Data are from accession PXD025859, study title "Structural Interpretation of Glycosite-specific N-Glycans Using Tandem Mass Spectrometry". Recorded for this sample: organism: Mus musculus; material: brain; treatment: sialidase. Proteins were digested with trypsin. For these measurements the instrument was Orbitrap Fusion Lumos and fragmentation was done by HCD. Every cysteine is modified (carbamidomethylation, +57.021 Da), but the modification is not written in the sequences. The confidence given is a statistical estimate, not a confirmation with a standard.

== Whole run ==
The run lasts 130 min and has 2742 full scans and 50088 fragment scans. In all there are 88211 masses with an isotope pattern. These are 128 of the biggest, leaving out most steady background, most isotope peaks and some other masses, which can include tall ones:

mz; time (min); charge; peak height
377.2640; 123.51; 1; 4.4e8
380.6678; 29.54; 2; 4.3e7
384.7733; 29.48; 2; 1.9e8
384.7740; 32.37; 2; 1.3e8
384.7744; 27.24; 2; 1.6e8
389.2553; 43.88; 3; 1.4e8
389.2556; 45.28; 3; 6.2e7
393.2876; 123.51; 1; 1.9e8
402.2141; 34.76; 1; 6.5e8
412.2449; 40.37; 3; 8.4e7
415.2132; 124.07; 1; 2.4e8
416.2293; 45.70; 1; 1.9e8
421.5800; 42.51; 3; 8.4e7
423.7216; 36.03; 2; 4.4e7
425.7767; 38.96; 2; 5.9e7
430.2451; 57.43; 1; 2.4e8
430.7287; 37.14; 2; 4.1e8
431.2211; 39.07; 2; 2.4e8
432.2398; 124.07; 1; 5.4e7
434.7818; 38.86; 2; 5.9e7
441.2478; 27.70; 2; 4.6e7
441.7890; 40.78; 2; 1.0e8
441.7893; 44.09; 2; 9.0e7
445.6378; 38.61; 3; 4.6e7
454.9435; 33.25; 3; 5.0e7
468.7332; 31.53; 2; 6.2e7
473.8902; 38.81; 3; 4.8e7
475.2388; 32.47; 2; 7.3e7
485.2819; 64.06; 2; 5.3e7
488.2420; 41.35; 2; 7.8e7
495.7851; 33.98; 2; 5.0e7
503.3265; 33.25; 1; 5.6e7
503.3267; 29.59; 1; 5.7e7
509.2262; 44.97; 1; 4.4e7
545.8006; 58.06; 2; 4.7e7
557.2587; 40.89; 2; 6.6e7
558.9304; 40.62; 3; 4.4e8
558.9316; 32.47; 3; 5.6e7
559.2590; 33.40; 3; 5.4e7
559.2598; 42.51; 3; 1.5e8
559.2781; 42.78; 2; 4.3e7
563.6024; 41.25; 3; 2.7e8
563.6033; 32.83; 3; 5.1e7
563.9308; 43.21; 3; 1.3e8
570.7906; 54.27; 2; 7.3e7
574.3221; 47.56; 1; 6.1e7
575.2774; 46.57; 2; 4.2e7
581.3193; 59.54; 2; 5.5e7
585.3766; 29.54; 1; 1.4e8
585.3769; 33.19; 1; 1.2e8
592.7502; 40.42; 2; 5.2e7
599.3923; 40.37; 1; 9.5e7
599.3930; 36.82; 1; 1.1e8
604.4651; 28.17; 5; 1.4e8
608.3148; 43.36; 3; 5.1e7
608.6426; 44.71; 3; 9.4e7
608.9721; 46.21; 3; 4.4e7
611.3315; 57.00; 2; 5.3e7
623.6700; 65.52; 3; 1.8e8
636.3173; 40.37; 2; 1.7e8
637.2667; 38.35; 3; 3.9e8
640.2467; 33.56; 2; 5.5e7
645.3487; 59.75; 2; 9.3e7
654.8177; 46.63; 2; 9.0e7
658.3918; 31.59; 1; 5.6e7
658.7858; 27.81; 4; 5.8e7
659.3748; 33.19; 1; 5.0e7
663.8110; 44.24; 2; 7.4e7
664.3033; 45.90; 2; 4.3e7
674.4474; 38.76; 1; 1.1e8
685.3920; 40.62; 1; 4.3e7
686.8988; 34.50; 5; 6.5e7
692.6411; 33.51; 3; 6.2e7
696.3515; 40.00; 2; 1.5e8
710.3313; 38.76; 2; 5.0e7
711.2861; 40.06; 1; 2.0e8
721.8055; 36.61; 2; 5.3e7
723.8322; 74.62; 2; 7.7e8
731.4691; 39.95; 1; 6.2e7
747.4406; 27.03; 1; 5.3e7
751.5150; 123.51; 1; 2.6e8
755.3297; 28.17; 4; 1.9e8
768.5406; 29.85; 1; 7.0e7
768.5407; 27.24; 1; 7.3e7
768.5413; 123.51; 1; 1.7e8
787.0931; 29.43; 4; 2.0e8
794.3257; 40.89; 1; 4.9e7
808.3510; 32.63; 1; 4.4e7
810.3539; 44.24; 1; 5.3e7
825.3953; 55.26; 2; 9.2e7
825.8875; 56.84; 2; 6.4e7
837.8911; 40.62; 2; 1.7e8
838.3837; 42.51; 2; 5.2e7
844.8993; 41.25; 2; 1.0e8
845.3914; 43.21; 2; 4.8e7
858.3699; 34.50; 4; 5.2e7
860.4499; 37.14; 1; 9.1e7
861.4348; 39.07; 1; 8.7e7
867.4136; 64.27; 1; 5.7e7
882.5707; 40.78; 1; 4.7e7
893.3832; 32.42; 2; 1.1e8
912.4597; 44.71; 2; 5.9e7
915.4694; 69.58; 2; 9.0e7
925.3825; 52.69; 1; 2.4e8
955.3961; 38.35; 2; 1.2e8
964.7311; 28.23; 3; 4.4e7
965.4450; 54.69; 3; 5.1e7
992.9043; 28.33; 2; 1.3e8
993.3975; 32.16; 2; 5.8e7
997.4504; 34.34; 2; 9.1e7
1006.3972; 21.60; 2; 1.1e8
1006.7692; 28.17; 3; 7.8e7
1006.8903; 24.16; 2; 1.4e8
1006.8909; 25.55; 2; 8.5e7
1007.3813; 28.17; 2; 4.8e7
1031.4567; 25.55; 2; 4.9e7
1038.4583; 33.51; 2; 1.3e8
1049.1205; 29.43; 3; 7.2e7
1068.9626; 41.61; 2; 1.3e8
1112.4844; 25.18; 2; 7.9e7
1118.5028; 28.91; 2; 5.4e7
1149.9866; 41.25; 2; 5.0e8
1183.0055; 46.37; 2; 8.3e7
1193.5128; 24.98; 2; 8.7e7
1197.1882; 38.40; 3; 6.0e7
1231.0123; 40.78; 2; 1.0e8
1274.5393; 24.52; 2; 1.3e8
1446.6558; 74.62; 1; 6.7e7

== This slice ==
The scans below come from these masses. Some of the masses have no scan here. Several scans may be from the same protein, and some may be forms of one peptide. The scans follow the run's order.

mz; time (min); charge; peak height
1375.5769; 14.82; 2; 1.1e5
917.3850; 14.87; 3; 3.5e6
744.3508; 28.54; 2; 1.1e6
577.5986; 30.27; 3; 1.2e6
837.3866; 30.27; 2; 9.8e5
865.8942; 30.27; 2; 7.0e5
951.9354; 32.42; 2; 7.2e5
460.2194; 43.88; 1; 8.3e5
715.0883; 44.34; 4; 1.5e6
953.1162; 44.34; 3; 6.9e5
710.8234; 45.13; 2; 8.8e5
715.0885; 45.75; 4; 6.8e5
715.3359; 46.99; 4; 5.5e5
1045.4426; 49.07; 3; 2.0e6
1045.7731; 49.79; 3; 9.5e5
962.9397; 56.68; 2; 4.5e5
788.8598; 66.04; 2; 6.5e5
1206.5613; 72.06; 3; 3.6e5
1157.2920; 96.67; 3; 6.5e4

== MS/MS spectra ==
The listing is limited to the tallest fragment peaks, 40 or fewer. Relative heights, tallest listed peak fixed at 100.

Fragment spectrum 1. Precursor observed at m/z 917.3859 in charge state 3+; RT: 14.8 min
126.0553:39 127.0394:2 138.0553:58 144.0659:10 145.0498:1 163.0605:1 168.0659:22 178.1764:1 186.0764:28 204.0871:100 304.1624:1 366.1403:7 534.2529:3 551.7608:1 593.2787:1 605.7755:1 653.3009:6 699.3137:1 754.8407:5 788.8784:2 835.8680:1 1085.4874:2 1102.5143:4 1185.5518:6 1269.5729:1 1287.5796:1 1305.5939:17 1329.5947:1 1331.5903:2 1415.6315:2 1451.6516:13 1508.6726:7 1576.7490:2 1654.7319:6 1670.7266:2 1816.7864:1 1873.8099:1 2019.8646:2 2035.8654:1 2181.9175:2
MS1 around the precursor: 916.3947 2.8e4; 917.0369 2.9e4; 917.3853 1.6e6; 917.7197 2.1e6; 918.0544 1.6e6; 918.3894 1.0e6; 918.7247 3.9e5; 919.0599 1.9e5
Interpreted peaks:
y(2)+: 304.1624
y(4)+: 534.2529
b(7)-NH3+: 653.3009
HexNAc fragment: 138.0553
HexNAc fragment: 144.0659
HexNAc-2H2O: 168.0659
HexNAc-H2O: 186.0764
HexNAc: 204.0871
HexHexNAc: 366.1403
Y0++: 551.7608
Y2++: 754.8407
Y3++: 835.8680
Y0+: 1102.5143
Y1+: 1305.5939
Y1+Fuc+: 1451.6516
Y2+: 1508.6726
Y2+Fuc+: 1654.7319
Y3+: 1670.7266
Assignment: GGPKN[+1647.6132]DTEER
Assignment confidence: very likely, 90%
From: Neuronal pentraxin-1 (Nptx1, Q62443)

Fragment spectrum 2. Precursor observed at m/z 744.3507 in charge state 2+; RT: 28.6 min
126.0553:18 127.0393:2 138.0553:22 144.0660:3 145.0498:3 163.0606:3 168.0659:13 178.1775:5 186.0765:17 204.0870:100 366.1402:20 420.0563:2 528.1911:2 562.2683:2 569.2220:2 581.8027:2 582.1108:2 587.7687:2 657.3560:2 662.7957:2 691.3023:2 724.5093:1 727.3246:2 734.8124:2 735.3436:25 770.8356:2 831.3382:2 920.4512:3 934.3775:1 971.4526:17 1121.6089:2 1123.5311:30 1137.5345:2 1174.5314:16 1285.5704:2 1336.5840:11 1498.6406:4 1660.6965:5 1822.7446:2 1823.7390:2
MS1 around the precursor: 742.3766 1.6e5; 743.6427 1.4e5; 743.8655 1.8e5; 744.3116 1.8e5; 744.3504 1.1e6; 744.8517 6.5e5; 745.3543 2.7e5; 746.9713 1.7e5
Interpreted peaks: no ion series assigned
Assignment: unassigned

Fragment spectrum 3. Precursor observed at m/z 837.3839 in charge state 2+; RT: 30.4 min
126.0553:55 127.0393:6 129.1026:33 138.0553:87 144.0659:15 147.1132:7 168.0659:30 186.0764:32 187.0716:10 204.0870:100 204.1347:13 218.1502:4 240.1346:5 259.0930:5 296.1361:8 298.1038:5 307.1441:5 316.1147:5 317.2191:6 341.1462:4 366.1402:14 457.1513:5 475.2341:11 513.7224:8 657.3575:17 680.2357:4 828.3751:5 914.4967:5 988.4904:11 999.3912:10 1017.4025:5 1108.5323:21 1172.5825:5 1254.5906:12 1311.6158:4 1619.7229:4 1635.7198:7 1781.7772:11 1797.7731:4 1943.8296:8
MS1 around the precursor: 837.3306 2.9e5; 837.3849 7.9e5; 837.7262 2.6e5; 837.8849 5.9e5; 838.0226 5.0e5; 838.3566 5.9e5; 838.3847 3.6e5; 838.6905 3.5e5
Interpreted peaks:
y(1)+: 147.1132
y(2)+: 204.1347
y(3)+: 317.2191
y(6)+: 657.3575
y(8)+: 914.4967
y(10)+: 1172.5825
b(2)+: 187.0716
b(3)+: 316.1147
b(9)+: 1017.4025
y(1)-H2O+: 129.1026
b(3)-H2O+: 298.1038
b(9)-H2O+: 999.3912
parent-H2O++: 828.3751
Assignment: EGEGEEEKEPENLGK
Assignment confidence: near certain, 99%
From: Synaptotagmin-2 (Syt2, P46097)

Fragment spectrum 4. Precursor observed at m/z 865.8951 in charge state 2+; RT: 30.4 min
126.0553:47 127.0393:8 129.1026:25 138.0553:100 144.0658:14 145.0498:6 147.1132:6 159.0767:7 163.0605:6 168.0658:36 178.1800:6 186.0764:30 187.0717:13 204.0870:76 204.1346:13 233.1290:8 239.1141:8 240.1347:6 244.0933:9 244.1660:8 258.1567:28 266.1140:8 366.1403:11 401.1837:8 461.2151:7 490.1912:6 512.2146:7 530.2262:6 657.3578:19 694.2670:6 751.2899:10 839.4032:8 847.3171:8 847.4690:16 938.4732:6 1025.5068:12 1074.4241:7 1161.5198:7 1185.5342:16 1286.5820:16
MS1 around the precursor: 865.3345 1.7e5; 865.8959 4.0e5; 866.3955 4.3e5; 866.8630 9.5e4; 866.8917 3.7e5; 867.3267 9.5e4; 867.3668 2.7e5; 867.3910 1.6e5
Compared with scan 3, the neutral mass is about 57.02 Da heavier. Shared peaks include scan 3's y(1)+, y(2)+ and y(6)+. Moved by the same mass: that scan's b(2)+ to 244.0933 (b(3)+ here), b(9)+ to 1074.4241 (b(10)+ here).
Interpreted peaks:
y(1)+: 147.1132
y(2)+: 204.1346
y(6)+: 657.3578
b(2)+: 187.0717
b(3)+: 244.0933
b(10)+: 1074.4241
y(1)-H2O+: 129.1026
a(2)+: 159.0767
Assignment: GEGEGEEEKEPENLGK
Assignment confidence: very likely, 85%
From: Synaptotagmin-2 (Syt2, P46097)

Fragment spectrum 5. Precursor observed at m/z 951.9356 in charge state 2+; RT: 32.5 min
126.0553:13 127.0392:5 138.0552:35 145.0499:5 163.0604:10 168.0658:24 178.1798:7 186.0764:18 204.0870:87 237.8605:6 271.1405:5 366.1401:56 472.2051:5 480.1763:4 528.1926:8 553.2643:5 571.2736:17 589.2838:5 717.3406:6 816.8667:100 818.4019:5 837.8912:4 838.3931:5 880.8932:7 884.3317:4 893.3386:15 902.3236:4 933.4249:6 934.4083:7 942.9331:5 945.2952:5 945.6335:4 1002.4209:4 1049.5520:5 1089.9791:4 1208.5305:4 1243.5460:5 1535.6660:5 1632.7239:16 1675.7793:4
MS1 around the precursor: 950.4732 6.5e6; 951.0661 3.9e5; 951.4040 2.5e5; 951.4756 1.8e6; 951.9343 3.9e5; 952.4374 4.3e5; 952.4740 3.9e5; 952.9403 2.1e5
Interpreted peaks:
y(11)+: 1208.5305
y(14)+: 1535.6660
y(15)+: 1632.7239
y(15)++: 816.8667
y(16)++: 880.8932
b(3)+: 271.1405
parent-H2O++: 942.9331
Assignment: AAQPPTETAESSQAEEEK
Assignment confidence: toss-up, 60%
From: Neuromodulin (Gap43, P06837), if the peptide is right

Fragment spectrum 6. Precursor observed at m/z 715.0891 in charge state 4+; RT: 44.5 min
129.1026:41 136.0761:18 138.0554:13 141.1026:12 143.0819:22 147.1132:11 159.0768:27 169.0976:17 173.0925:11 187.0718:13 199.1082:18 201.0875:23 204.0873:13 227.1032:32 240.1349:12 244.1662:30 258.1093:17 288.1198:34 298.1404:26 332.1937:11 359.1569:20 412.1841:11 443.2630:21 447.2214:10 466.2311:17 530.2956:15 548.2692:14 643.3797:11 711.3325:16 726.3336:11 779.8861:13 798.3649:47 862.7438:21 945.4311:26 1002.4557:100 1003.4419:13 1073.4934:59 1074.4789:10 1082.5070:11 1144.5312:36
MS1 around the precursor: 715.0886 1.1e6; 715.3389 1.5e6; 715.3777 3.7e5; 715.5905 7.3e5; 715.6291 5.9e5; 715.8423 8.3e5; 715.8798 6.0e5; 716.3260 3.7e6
Interpreted peaks:
y(1)+: 147.1132
y(2)+: 244.1662
y(14)++: 779.8861
y(24)+++: 862.7438
b(2)+: 143.0819
b(5)+: 466.2311
y(1)-H2O+: 129.1026
Assignment: AAQ[+0.9840]PPTETAESSQAEEEKDAVDEAKPK
Assignment confidence: long shot, 30%
Competing matches: AAQPPTETAESSQ[+0.9840]AEEEKDAVDEAKPK (long shot, 20%); AAQPPTETAESSQAEEEKDAVDEAKPK selected as M+1 (long shot, 5%)
From: Neuromodulin (Gap43, P06837), if the peptide is right

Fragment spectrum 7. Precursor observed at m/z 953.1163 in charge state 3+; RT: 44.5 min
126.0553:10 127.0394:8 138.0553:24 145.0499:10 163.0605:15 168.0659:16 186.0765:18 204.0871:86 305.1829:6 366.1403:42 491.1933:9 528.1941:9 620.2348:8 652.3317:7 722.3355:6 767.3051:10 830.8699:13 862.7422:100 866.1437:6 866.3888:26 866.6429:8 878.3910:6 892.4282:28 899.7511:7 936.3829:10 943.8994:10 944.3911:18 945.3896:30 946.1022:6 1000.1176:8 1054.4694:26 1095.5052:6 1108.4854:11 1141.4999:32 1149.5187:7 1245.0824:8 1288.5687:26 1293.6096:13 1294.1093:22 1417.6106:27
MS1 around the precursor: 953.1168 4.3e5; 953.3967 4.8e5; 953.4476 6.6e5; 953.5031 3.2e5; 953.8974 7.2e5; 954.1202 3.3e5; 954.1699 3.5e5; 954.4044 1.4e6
Interpreted peaks:
y(23)++: 1245.0824
y(24)++: 1293.6096
y(24)+++: 862.7422
y(24)++ isotope: 1294.1093
Assignment: AAQ[+0.9840]PPTETAESSQAEEEKDAVDEAKPK
Assignment confidence: toss-up, 45%
Competing matches: AAQPPTETAESSQAEEEKDAVDEAKPK selected as M+1 (long shot, 10%)
A deamidated peptide is hard to tell from a heavier isotope of the unmodified one.
From: Neuromodulin (Gap43, P06837), if the peptide is right

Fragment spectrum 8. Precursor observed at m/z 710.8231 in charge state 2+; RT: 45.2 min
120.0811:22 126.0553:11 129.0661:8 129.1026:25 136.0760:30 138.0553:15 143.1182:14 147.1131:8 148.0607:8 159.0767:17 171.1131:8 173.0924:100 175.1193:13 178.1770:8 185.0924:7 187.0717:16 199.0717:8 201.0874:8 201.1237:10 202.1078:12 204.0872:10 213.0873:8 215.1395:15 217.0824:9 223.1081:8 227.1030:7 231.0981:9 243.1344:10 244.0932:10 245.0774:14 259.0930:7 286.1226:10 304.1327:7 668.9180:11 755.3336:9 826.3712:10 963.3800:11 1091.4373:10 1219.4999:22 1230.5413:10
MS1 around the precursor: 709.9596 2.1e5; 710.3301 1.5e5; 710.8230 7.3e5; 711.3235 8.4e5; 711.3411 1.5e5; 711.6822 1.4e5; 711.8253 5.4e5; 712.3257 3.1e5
Interpreted peaks:
y(2)+: 173.0924
b(2)+: 187.0717
b(3)+: 244.0932
b(8)+: 755.3336
b(9)+: 826.3712
b(13)-H2O+: 1230.5413
a(2)+: 159.0767
imm F: 120.0811
Assignment: GEGSSSLHASSFTPG
Assignment confidence: very likely, 85%
From: Protein piccolo (Pclo, Q9QYX7)

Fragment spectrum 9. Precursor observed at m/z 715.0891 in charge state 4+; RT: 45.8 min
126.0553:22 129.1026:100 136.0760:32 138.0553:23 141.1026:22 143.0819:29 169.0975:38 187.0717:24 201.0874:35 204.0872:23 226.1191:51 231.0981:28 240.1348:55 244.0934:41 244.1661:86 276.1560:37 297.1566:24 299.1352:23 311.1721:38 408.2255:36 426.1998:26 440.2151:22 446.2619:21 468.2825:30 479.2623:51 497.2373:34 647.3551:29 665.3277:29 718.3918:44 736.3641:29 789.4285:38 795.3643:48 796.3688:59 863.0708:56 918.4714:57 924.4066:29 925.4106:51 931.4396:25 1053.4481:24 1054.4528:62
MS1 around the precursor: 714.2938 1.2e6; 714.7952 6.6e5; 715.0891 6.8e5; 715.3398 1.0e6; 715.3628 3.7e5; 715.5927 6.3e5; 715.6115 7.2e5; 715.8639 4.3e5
Interpreted peaks:
y(2)+: 244.1661
y(17)++: 931.4396
y(24)+++: 863.0708
b(2)+: 143.0819
y(1)-H2O+: 129.1026
Assignment: AAQPPTETAESSQ[+0.9840]AEEEKDAVDEAKPK
Assignment confidence: toss-up, 40%
Competing matches: AAQ[+0.9840]PPTETAESSQAEEEKDAVDEAKPK (long shot, 5%)
Too few site-determining ions to place the modification firmly.
From: Neuromodulin (Gap43, P06837), if the peptide is right

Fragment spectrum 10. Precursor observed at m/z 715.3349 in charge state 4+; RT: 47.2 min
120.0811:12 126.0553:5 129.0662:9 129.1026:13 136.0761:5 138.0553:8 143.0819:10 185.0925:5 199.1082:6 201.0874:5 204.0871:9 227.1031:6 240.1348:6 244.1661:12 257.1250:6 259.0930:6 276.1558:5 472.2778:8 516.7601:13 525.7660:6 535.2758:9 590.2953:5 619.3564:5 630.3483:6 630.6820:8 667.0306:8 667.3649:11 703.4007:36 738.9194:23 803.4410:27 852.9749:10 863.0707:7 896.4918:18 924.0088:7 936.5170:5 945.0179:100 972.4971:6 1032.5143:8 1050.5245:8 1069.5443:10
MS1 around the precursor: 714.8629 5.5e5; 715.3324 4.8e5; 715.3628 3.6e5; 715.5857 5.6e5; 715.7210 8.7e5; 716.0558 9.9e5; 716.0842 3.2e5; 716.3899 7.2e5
Interpreted peaks:
y(2)+: 244.1661
y(9)+: 972.4971
y(24)+++: 863.0707
b(2)+: 143.0819
y(1)-H2O+: 129.1026
Assignment: AAQ[+0.9840]PPTETAESSQ[+0.9840]AEEEKDAVDEAKPK
Assignment confidence: long shot, 30%
Competing matches: AAQ[+0.9840]PPTETAESSQAEEEKDAVDEAKPK selected as M+1 (long shot, 5%)
A deamidated peptide is hard to tell from a heavier isotope of the unmodified one.
From: Neuromodulin (Gap43, P06837), if the peptide is right

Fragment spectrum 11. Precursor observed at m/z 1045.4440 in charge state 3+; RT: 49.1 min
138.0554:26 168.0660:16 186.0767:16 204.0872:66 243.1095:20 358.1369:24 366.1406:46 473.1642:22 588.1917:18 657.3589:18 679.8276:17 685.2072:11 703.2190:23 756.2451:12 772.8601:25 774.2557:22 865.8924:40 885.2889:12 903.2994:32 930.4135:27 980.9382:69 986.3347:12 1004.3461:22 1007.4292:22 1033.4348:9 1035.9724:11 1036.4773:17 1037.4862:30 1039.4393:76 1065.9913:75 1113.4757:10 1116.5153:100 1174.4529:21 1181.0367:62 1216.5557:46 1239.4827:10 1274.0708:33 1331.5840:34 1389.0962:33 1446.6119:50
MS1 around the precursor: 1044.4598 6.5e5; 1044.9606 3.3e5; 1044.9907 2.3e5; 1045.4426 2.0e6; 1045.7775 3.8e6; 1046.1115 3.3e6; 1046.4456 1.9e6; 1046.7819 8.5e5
Interpreted peaks:
y(6)+: 657.3589
y(12)++: 679.8276
y(14)++: 772.8601
y(16)++: 865.8924
y(17)++: 930.4135
y(18)++: 980.9382
y(19)++: 1037.4862
y(20)++: 1065.9913
y(21)++: 1116.5153
y(22)++: 1181.0367
y(23)++: 1216.5557
y(24)++: 1274.0708
y(25)++: 1331.5840
y(26)++: 1389.0962
y(27)++: 1446.6119
y(28)+++: 1007.4292
b(3)+: 243.1095
b(4)+: 358.1369
b(5)+: 473.1642
b(6)+: 588.1917
b(7)+: 703.2190
b(8)+: 774.2557
b(9)+: 903.2994
b(10)+: 1004.3461
b(12)+: 1174.4529
b(24)++: 1239.4827
b(7)-H2O+: 685.2072
b(8)-H2O+: 756.2451
b(9)-H2O+: 885.2889
b(10)-H2O+: 986.3347
parent-H2O+++: 1039.4393
Assignment: GGQDDDDAETGLTEGEGEGEEEKEPENLGK
Assignment confidence: near certain, 99%
From: Synaptotagmin-2 (Syt2, P46097)

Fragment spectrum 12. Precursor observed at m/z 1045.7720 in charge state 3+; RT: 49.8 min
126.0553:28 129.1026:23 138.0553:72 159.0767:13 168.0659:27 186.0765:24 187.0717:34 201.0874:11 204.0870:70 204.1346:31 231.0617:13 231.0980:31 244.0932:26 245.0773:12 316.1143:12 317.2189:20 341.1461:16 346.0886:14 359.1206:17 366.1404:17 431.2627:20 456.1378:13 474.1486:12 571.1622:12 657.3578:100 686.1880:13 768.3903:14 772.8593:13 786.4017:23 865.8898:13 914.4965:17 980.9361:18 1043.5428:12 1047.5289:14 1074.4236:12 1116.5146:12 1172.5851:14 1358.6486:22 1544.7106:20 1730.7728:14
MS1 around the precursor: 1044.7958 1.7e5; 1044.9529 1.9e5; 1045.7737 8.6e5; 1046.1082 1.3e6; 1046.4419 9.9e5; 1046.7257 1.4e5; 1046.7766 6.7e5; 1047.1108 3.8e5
Against scan 11, this peptide measures about 0.98 Da heavier. Recurring here: scan 11's y(6)+, y(14)++, y(16)++, y(18)++ and y(21)++. Moved by the same mass: scan 11's b(3)+ to 244.0932, b(4)+ to 359.1206, b(5)+ to 474.1486.
Interpreted peaks:
y(2)+: 204.1346
y(3)+: 317.2189
y(4)+: 431.2627
y(6)+: 657.3578
y(7)+: 786.4017
y(8)+: 914.4965
y(9)+: 1043.5428
y(10)+: 1172.5851
y(12)+: 1358.6486
y(14)+: 1544.7106
y(14)++: 772.8593
y(16)+: 1730.7728
y(16)++: 865.8898
y(18)++: 980.9361
y(21)++: 1116.5146
b(3)+: 244.0932
b(4)+: 359.1206
b(5)+: 474.1486
y(1)-H2O+: 129.1026
y(7)-H2O+: 768.3903
b(5)-H2O+: 456.1378
b(6)-H2O+: 571.1622
b(7)-H2O+: 686.1880
int. TG: 159.0767
int. GQ[+0.9840]: 187.0717
int. AE: 201.0874
int. DD: 231.0617
int. ET: 231.0980
int. Q[+0.9840]D: 245.0773
int. DAE: 316.1143
int. PEN: 341.1461
int. DDD: 346.0886
Assignment: GGQ[+0.9840]DDDDAETGLTEGEGEGEEEKEPENLGK
Assignment confidence: very likely, 95%
From: Synaptotagmin-2 (Syt2, P46097)

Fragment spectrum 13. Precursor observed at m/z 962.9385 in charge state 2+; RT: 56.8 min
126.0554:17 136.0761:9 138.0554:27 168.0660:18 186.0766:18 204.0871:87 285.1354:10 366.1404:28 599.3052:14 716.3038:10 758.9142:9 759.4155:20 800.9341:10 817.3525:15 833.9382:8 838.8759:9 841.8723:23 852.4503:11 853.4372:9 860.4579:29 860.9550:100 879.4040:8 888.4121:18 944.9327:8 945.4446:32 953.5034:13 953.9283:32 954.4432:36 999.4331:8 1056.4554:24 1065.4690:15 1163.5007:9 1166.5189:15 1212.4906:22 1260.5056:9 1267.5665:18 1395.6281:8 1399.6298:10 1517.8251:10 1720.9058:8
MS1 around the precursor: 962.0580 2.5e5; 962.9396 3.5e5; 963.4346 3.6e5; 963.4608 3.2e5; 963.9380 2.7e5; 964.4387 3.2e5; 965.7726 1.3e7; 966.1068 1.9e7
Interpreted peaks:
y(10)+: 1065.4690
b(10)+: 1163.5007
y(15)-H2O++: 838.8759
parent-H2O++: 953.9283
Assignment: TEKEEDKSDTSSSQ[+0.9840]QPK
Assignment confidence: long shot, 25%
Competing matches: TEKEEDKSDTSSSQQ[+0.9840]PK (long shot, 10%)
Too few site-determining ions to place the modification firmly.
From: Protein piccolo (Pclo, Q9QYX7), if the peptide is right

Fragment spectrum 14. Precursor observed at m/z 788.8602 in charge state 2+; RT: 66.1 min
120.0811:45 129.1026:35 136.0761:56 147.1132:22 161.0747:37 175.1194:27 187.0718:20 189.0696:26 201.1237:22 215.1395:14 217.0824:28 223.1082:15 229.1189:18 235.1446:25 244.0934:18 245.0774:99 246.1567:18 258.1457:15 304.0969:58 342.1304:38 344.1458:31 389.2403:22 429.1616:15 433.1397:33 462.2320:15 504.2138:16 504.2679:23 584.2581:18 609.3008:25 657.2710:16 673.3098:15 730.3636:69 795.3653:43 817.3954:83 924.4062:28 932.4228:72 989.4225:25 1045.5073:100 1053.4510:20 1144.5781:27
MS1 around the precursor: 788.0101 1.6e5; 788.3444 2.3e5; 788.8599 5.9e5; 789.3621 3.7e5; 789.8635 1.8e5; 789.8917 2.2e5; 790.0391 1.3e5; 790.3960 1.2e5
Interpreted peaks:
y(1)+: 147.1132
y(3)+: 389.2403
y(4)+: 504.2679
y(6)+: 730.3636
y(7)+: 817.3954
y(8)+: 932.4228
y(9)+: 1045.5073
y(10)+: 1144.5781
b(2)+: 189.0696
b(3)+: 304.0969
b(4)+: 433.1397
y(1)-H2O+: 129.1026
y(2)-H2O+: 258.1457
a(2)+: 161.0747
int. EV-CO: 201.1237
int. DE-CO: 217.0824
int. EV: 229.1189
int. DE: 245.0774
int. PED: 342.1304
int. DEV: 344.1458
int. DSPE: 429.1616
int. PEDLE: 584.2581
Assignment: GMDEVLDSPEDLEK
Assignment confidence: near certain, 99%
From: Ankyrin-2 (Ank2, Q8C8R3)

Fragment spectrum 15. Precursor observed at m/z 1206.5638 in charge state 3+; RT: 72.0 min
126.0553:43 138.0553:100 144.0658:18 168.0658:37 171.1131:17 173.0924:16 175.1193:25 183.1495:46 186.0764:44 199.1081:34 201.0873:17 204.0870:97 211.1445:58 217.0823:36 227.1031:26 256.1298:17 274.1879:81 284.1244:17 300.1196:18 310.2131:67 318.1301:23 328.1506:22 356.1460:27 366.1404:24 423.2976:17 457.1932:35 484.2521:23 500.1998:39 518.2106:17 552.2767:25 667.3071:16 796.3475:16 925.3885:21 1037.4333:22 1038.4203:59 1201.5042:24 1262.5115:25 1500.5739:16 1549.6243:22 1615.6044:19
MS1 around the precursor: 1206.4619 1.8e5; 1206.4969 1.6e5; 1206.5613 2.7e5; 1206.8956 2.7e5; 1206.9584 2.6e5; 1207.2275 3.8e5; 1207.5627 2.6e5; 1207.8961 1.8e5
Interpreted peaks:
y(9)+: 1038.4203
y(11)+: 1262.5115
y(14)+: 1549.6243
b(2)+: 201.0873
b(5)+: 518.2106
b(3)-H2O+: 284.1244
b(5)-H2O+: 500.1998
a(2)+: 173.0924
Assignment: EATDTPIVIQPASATETTQLTADSHPSYHTDGFN[+0.9840] selected as M+1
Assignment confidence: toss-up, 60%
From: DnaJ homolog subfamily C member 5 (Dnajc5, P60904), if the peptide is right

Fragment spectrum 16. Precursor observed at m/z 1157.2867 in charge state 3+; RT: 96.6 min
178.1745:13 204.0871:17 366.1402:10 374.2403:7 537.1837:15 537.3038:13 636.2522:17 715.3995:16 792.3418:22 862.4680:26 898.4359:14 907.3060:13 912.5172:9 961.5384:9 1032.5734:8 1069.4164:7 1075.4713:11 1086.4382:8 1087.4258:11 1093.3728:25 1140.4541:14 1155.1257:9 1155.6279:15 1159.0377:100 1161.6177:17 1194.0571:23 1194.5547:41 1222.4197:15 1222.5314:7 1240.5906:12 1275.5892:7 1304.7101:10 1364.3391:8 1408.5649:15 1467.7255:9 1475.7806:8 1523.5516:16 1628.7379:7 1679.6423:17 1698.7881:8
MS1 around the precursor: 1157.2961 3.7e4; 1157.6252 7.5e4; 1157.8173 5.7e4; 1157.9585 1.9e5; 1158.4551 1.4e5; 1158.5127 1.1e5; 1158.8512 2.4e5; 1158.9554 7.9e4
Interpreted peaks:
y(7)+: 715.3995
y(8)+: 862.4680
y(9)+: 961.5384
y(10)+: 1032.5734
y(11)+: 1161.6177
y(14)+: 1475.7806
b(8)+: 912.5172
b(23)++: 1155.1257
b(26)++: 1304.7101
b(23)++ isotope: 1155.6279
Assignment: IKQDSNLIGPEGGVLSSTVVSQVQ[+0.9840]AVFPEGALTK
Assignment confidence: toss-up, 60%
From: Ankyrin-2 (Ank2, Q8C8R3), if the peptide is right

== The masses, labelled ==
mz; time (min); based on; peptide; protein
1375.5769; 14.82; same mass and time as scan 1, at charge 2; GGPKN[+1647.6132]DTEER; Nptx1
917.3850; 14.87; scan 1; GGPKN[+1647.6132]DTEER; Nptx1
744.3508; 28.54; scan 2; not assigned; -
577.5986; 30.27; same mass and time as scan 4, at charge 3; GEGEGEEEKEPENLGK; Syt2
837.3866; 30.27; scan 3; EGEGEEEKEPENLGK; Syt2
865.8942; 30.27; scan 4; GEGEGEEEKEPENLGK; Syt2
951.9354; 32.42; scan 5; AAQPPTETAESSQAEEEK (uncertain); Gap43, if the peptide is right
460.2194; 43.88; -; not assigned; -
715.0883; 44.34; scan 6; AAQ[+0.9840]PPTETAESSQAEEEKDAVDEAKPK (only a guess); Gap43, if the peptide is right
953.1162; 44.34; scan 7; AAQ[+0.9840]PPTETAESSQAEEEKDAVDEAKPK (only a guess); Gap43, if the peptide is right
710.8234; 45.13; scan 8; GEGSSSLHASSFTPG; Pclo
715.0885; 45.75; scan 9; AAQPPTETAESSQ[+0.9840]AEEEKDAVDEAKPK (only a guess); Gap43, if the peptide is right
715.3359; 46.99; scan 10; AAQ[+0.9840]PPTETAESSQ[+0.9840]AEEEKDAVDEAKPK (only a guess); Gap43, if the peptide is right
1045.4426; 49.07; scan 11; GGQDDDDAETGLTEGEGEGEEEKEPENLGK; Syt2
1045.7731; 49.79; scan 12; GGQ[+0.9840]DDDDAETGLTEGEGEGEEEKEPENLGK; Syt2
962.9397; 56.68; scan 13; TEKEEDKSDTSSSQ[+0.9840]QPK (only a guess); Pclo, if the peptide is right
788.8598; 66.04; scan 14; GMDEVLDSPEDLEK; Ank2
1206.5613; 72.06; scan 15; EATDTPIVIQPASATETTQLTADSHPSYHTDGFN[+0.9840] selected as M+1 (uncertain); Dnajc5, if the peptide is right
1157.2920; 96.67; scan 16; IKQDSNLIGPEGGVLSSTVVSQVQ[+0.9840]AVFPEGALTK (uncertain); Ank2, if the peptide is right

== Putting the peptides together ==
- Scans 3, 4, 11 and 12: 3 peptides of Synaptotagmin-2 (Syt2, P46097). These scans cover residues 116-145 of its 422 residues.